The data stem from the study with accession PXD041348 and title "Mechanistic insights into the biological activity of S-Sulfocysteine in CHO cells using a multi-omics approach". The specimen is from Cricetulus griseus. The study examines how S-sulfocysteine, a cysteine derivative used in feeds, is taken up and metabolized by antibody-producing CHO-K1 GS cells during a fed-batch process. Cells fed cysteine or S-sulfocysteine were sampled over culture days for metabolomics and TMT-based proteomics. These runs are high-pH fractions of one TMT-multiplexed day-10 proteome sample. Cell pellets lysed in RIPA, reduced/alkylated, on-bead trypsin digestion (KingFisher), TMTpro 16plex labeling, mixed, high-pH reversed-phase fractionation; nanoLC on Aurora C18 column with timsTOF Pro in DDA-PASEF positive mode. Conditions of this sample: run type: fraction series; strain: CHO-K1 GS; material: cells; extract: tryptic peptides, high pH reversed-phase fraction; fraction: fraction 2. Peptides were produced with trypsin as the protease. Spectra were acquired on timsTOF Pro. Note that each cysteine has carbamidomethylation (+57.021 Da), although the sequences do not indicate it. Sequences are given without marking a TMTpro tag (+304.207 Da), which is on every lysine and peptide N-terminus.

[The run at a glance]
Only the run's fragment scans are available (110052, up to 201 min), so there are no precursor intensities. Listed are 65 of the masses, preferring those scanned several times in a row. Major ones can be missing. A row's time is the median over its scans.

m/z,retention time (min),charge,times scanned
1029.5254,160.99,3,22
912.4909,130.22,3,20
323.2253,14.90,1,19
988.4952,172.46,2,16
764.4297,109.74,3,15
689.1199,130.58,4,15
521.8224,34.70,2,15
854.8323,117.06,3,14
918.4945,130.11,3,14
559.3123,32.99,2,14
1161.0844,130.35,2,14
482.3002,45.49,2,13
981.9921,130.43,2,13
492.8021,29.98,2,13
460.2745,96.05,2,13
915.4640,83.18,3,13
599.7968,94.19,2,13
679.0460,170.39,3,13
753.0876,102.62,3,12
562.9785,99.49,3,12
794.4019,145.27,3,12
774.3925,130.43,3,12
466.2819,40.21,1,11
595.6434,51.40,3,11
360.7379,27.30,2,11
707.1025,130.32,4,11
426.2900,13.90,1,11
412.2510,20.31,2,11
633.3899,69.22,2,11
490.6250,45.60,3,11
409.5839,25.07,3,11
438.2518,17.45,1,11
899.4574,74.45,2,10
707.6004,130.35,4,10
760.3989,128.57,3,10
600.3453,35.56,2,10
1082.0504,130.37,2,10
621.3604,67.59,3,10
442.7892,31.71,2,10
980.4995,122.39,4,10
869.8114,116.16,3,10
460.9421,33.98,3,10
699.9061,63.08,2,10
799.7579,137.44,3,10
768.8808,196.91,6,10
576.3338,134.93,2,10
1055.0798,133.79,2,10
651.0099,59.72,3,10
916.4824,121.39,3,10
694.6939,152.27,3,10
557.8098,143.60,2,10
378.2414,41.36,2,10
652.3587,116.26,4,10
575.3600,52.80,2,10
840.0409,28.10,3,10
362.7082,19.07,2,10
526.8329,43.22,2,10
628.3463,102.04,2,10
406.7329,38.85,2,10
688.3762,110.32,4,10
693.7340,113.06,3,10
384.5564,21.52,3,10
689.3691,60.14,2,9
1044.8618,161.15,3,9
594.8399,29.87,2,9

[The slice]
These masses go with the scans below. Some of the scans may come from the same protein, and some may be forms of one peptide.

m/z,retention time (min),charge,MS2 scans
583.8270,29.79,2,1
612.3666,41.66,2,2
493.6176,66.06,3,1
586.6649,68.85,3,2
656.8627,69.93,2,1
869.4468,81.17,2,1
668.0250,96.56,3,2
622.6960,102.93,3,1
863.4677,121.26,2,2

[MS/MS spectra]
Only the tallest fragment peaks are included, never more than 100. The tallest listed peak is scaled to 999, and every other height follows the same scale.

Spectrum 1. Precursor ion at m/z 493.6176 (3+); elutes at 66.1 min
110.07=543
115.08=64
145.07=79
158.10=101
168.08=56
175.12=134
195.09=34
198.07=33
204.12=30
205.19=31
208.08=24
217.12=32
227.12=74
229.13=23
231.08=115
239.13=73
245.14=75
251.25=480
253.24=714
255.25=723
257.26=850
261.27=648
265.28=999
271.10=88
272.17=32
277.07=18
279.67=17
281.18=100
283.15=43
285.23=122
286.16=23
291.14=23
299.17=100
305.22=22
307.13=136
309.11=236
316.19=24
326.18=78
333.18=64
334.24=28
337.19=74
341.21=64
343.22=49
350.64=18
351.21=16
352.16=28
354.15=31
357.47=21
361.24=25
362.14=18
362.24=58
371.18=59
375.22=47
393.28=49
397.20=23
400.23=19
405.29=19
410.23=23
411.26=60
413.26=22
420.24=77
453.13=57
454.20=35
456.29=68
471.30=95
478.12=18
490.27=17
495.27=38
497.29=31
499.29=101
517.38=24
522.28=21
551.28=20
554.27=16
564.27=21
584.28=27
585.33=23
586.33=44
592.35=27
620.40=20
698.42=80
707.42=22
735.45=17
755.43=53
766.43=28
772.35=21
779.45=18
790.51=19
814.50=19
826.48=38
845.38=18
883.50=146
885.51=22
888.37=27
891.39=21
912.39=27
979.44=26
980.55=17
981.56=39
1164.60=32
Putative peptide: GHPGAGLELPAR
Estimated confidence: almost certain, 99%
Runners-up: n/a
Protein: 3'-5' exoribonuclease HELZ2 (Helz2, A0A9J7G412)
Ions assigned: 175.12 is y1, 456.29 is y4, 585.33 is y5, 698.42 is y6, 755.43 is y7, 826.48 is y8, 883.50 is y9, 980.55 is y10, 362.24 is b1, 499.29 is b2, 158.10 is y1-NH3, 229.13 is y2-NH3, 326.18 is y3-NH3, 341.21 is y6-NH3(2+), 334.24 is a1, 471.30 is a2, 110.07 is Imm-H, 305.22 is intact tag

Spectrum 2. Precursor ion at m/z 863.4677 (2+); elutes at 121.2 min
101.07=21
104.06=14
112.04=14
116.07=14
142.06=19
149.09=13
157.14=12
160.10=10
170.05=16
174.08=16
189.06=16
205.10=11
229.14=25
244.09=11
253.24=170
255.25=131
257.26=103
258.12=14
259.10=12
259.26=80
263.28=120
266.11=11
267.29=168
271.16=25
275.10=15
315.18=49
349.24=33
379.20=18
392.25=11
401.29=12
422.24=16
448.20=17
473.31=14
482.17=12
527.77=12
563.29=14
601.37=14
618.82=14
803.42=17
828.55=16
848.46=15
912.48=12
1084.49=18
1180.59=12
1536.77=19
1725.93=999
Putative peptide: QLSYEEAEALIR
Estimated confidence: highly likely, 90%
Runners-up: n/a
Protein: 3'-5' exoribonuclease HELZ2 (Helz2, A0A9J7G412)
Ions assigned: 401.29 is y3, 601.37 is y5, 1180.59 is y10, 912.48 is y8-H2O, 1725.93 is parent, 101.07 is Imm-Q

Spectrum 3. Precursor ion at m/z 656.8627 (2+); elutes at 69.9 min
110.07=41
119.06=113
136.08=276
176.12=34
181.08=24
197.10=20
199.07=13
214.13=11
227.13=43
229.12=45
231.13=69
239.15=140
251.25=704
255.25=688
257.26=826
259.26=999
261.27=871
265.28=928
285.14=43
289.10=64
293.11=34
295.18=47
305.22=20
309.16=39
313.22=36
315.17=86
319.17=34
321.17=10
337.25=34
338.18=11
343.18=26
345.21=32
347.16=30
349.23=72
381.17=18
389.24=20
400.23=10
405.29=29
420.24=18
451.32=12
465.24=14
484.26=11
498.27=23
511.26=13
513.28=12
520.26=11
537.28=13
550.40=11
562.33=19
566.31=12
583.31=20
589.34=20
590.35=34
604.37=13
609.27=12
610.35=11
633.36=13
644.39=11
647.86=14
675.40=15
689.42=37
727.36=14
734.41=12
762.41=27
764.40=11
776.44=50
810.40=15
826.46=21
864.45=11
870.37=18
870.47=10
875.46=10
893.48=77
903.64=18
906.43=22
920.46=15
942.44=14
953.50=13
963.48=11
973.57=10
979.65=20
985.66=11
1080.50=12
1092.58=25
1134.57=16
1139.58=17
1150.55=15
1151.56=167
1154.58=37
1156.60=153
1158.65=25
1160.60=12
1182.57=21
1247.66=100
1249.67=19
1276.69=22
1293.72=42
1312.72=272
Putative peptide: DGLVSYQAR
Estimated confidence: highly likely, 90%
Runners-up: n/a
Protein: 3'-5' exoribonuclease HELZ2 (Helz2, A0A9J7G412)
Ions assigned: 537.28 is y4, 893.48 is y8, 420.24 is b1, 590.35 is b3, 689.42 is b4, 776.44 is b5, 520.26 is y4-NH3, 875.46 is y8-H2O, 647.86 is parent-H2O(2+), 1312.72 is parent, 136.08 is Imm-Y, 305.22 is intact tag

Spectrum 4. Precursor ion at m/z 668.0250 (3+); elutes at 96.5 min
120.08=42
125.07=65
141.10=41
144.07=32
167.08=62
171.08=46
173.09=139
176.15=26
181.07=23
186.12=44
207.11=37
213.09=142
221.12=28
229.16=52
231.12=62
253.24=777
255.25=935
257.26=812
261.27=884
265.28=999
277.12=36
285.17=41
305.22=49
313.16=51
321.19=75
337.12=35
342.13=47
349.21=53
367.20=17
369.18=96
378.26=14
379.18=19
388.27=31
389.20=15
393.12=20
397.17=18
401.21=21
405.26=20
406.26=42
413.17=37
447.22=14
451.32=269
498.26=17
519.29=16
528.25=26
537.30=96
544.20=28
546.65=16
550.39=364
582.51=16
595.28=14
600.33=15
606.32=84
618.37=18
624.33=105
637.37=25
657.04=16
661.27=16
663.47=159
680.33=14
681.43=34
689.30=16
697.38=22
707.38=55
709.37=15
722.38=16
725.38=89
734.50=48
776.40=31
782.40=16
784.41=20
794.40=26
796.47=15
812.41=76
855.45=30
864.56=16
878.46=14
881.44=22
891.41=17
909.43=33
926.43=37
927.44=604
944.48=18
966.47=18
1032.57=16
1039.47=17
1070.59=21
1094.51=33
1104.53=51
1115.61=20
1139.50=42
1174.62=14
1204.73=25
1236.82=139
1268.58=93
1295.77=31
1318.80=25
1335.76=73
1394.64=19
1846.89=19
Putative peptide: TMSTSDPDEALVK
Estimated confidence: almost certain, 99%
Runners-up: n/a
Protein: Metadherin (Mtdh, A0A8C2QFL3)
Ions assigned: 451.32 is y1, 550.39 is y2, 663.47 is y3, 734.50 is y4, 406.26 is b1, 537.30 is b2, 624.33 is b3, 725.38 is b4, 812.41 is b5, 927.44 is b6, 1139.50 is b8, 1268.58 is b9, 519.29 is b2-H2O, 606.32 is b3-H2O, 794.40 is b5-H2O, 909.43 is b6-H2O, 697.38 is a4, 342.13 is internal-PDE, 413.17 is internal-PDEA

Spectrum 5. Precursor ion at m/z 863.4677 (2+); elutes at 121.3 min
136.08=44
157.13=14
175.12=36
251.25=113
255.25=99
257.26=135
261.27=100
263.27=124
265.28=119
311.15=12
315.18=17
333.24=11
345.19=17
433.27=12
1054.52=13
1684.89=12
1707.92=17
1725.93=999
Putative peptide: QLSYEEAEALIR
Estimated confidence: highly likely, 90%
Runners-up: n/a
Protein: 3'-5' exoribonuclease HELZ2 (Helz2, A0A9J7G412)
Ions assigned: 175.12 is y1, 433.27 is b1, 1054.52 is b6, 1725.93 is parent, 136.08 is Imm-Y

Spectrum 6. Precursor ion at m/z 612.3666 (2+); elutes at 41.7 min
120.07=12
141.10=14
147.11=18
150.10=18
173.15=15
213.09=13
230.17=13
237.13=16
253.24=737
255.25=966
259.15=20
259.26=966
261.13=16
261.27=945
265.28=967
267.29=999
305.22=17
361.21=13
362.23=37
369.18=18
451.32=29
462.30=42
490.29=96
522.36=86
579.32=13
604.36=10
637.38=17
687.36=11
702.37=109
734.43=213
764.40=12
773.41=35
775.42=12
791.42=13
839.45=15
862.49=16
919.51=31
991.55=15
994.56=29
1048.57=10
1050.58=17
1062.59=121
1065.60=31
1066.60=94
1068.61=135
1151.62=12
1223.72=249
Putative peptide: AGGPDAK
Estimated confidence: highly likely, 85%
Runners-up: GAGPDAK (less likely, 5%)
Protein: 3'-5' exoribonuclease HELZ2 (Helz2, A0A9J7G412)
Ions assigned for the first candidate: 451.32 is y1, 522.36 is y2, 637.38 is y3, 734.43 is y4, 490.29 is b3, 702.37 is b5, 773.41 is b6, 462.30 is a3, 1223.72 is parent

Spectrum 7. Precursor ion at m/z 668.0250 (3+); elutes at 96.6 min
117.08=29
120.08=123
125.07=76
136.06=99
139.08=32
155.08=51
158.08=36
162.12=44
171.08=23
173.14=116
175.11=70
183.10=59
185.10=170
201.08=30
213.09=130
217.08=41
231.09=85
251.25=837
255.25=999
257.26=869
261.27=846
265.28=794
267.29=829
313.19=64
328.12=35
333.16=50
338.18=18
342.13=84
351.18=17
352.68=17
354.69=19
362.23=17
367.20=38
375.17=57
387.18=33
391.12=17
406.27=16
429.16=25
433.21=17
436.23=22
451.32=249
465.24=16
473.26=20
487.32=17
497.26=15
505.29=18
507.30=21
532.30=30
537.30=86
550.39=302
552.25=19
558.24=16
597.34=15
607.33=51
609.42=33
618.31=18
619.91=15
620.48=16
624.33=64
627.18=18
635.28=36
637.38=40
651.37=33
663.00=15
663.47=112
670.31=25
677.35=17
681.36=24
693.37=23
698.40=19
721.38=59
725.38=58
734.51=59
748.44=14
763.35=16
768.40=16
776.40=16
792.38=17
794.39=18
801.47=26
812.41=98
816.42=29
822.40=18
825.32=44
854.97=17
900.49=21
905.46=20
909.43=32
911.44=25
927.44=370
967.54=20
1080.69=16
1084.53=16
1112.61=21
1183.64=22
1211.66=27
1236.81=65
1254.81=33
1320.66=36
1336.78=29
The same precursor as scan 4 and at about the same time. Recurring here: scan 4's b3, b4, b5, b6, y1, y2, y3 and y4.
Putative peptide: TMSTSDPDEALVK
Estimated confidence: almost certain, 99%
Runners-up: n/a
Protein: Metadherin (Mtdh, A0A8C2QFL3)
Ions assigned: 451.32 is y1, 550.39 is y2, 663.47 is y3, 734.51 is y4, 406.27 is b1, 537.30 is b2, 624.33 is b3, 725.38 is b4, 812.41 is b5, 927.44 is b6, 681.36 is y10-NH3(2+), 909.43 is b6-H2O

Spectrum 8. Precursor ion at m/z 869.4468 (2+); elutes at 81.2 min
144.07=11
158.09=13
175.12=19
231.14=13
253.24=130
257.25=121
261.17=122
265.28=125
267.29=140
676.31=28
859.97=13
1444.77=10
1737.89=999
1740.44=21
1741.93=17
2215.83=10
Putative peptide: LLVSTEDGNENSR
Estimated confidence: about even, 60%
Runners-up: n/a
Protein: 3'-5' exoribonuclease HELZ2 (Helz2, A0A9J7G412), if the peptide is right
Ions assigned: 175.12 is y1, 676.31 is y6, 158.09 is y1-NH3, 1737.89 is parent

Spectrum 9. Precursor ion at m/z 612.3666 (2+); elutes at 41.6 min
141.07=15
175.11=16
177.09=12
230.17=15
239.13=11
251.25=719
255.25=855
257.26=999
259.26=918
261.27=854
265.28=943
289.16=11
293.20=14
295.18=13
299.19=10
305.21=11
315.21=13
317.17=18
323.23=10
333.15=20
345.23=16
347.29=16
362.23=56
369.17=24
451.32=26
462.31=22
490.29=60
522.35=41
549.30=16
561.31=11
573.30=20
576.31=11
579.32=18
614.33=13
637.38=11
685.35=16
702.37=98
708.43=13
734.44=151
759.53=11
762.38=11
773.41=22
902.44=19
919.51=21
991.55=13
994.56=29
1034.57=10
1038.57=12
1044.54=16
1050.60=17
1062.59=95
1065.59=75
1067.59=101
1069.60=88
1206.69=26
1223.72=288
Same precursor as scan 6 and at about the same time. The peaks in common include that scan's b3, b5, b6, y1, y2, y3 and y4.
Putative peptide: AGGPDAK
Estimated confidence: highly likely, 90%
Runners-up: n/a
Protein: 3'-5' exoribonuclease HELZ2 (Helz2, A0A9J7G412)
Ions assigned: 451.32 is y1, 522.35 is y2, 637.38 is y3, 734.44 is y4, 490.29 is b3, 702.37 is b5, 773.41 is b6, 462.31 is a3, 1223.72 is parent, 305.21 is intact tag

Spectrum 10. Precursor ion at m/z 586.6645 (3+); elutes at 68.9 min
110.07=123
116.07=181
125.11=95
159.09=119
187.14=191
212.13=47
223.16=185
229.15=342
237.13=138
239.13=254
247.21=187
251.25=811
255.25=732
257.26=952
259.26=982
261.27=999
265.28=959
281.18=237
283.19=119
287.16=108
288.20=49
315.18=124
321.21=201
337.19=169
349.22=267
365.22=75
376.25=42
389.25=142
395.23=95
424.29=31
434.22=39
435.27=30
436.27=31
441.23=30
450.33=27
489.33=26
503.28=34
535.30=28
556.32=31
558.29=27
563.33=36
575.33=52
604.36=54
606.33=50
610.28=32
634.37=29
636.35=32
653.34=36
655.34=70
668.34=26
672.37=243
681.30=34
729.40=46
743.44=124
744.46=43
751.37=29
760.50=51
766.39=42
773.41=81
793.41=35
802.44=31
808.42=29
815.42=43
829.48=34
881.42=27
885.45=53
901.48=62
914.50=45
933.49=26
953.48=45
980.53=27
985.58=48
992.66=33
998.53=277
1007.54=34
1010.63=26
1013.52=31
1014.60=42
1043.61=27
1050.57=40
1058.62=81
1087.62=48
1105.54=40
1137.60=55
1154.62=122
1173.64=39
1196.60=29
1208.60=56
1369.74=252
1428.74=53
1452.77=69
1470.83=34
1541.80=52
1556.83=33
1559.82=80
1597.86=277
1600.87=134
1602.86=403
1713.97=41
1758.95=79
Putative peptide: ALDRPQTPADTIR
Estimated confidence: highly likely, 90%
Runners-up: n/a
Protein: 3'-5' exoribonuclease HELZ2 (Helz2, A0A9J7G412)
Ions assigned: 288.20 is y2, 389.25 is y3, 672.37 is y6, 773.41 is y7, 901.48 is y8, 998.53 is y9, 1154.62 is y10, 376.25 is b1, 604.36 is b3, 985.58 is b6, 1369.74 is b10, 558.29 is y5-NH3, 655.34 is y6-NH3, 980.53 is y9-H2O, 1137.60 is y10-NH3, 743.44 is b4-NH3, 535.30 is b7-NH3(2+), 1452.77 is b11-H2O

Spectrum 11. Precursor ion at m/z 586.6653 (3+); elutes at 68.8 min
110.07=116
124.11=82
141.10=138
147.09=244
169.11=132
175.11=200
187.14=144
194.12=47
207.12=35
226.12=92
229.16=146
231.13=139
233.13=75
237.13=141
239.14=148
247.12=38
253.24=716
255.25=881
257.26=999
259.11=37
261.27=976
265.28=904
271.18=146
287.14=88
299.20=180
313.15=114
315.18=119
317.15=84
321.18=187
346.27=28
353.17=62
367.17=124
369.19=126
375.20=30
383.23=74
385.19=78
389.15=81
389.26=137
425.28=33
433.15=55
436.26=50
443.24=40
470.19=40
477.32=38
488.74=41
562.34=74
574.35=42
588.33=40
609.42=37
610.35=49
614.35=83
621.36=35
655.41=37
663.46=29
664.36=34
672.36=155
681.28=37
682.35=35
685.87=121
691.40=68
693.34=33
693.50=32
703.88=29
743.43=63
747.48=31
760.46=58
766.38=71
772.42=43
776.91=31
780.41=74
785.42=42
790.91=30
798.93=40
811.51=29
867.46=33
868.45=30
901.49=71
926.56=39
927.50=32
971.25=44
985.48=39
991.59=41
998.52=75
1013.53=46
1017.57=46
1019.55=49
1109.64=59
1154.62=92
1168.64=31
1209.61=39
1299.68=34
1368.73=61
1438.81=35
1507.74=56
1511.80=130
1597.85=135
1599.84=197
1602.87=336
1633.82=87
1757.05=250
Same precursor as scan 10 and at about the same time. Recurring here: that scan's y3, y6, y8, y9 and y10.
Putative peptide: ALDRPQTPADTIR
Estimated confidence: highly likely, 90%
Runners-up: n/a
Protein: 3'-5' exoribonuclease HELZ2 (Helz2, A0A9J7G412)
Ions assigned: 389.26 is y3, 672.36 is y6, 901.49 is y8, 998.52 is y9, 1154.62 is y10, 760.46 is b4, 271.18 is y2-NH3, 743.43 is b4-NH3

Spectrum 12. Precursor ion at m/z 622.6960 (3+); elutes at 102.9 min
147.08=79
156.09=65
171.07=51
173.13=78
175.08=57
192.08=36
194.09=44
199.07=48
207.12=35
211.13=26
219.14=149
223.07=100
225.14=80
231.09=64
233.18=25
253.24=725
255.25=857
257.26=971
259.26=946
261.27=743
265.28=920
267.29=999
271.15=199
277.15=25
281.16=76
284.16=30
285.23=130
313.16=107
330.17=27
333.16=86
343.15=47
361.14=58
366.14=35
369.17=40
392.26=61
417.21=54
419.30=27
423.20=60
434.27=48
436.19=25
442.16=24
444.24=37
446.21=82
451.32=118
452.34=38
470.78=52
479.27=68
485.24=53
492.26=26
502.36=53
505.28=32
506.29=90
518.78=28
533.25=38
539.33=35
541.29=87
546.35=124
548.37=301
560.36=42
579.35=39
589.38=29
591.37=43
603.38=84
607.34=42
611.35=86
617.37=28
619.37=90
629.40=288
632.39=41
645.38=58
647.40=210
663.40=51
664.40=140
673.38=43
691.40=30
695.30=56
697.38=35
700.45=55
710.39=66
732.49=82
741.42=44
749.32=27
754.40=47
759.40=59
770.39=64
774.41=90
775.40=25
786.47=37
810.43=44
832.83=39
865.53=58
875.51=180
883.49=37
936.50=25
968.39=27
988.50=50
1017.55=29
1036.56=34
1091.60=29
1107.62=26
Putative peptide: QLTLDQTVDPK
Estimated confidence: highly likely, 90%
Runners-up: n/a
Protein: 3'-5' exoribonuclease HELZ2 (Helz2, A0A9J7G412)
Ions assigned: 451.32 is y1, 548.37 is y2, 663.40 is y3, 546.35 is b2, 647.40 is b3, 875.51 is b5, 629.40 is b3-H2O

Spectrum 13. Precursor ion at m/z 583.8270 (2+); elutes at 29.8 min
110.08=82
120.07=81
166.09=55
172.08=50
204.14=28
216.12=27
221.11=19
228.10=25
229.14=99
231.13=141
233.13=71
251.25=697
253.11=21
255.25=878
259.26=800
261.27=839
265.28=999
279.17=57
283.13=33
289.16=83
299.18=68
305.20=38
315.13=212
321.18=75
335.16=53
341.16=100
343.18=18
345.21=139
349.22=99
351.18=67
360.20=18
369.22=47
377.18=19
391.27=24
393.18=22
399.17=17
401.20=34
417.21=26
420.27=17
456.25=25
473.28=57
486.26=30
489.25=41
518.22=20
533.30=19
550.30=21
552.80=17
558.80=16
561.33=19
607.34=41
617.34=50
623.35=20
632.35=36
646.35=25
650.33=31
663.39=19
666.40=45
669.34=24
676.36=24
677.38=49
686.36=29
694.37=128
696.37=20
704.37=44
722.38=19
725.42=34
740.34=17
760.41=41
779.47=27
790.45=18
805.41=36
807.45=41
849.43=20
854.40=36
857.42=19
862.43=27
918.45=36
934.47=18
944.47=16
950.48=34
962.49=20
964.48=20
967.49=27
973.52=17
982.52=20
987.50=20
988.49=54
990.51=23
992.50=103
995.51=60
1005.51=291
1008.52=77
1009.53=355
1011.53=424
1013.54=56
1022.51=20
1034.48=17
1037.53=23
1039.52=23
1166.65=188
Putative peptide: GTSGSLQGR
Estimated confidence: highly likely, 90%
Runners-up: n/a
Protein: 3'-5' exoribonuclease HELZ2 (Helz2, A0A9J7G412)
Ions assigned: 360.20 is y3, 473.28 is y4, 617.34 is y6, 704.37 is y7, 805.41 is y8, 607.34 is b4, 694.37 is b5, 807.45 is b6, 343.18 is y3-NH3, 456.25 is y4-NH3, 686.36 is y7-H2O, 676.36 is b5-H2O, 1166.65 is parent

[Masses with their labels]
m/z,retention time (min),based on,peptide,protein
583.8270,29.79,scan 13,GTSGSLQGR,Helz2
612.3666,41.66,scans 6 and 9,AGGPDAK,Helz2
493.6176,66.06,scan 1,GHPGAGLELPAR,Helz2
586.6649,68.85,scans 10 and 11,ALDRPQTPADTIR,Helz2
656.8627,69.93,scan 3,DGLVSYQAR,Helz2
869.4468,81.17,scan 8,LLVSTEDGNENSR (uncertain),"Helz2, if the peptide is right"
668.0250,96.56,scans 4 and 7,TMSTSDPDEALVK,Mtdh
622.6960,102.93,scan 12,QLTLDQTVDPK,Helz2
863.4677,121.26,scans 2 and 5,QLSYEEAEALIR,Helz2

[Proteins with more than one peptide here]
- Scans 1, 2, 3, 5, 6, 9, 10, 11, 12 and 13: 7 peptides of 3'-5' exoribonuclease HELZ2 (Helz2, A0A9J7G412). These scans cover residues 141-153, 378-386, 1214-1220, 1419-1427, 1692-1715 and 2771-2781 of its 2914 residues. Scan 8 may belong here too.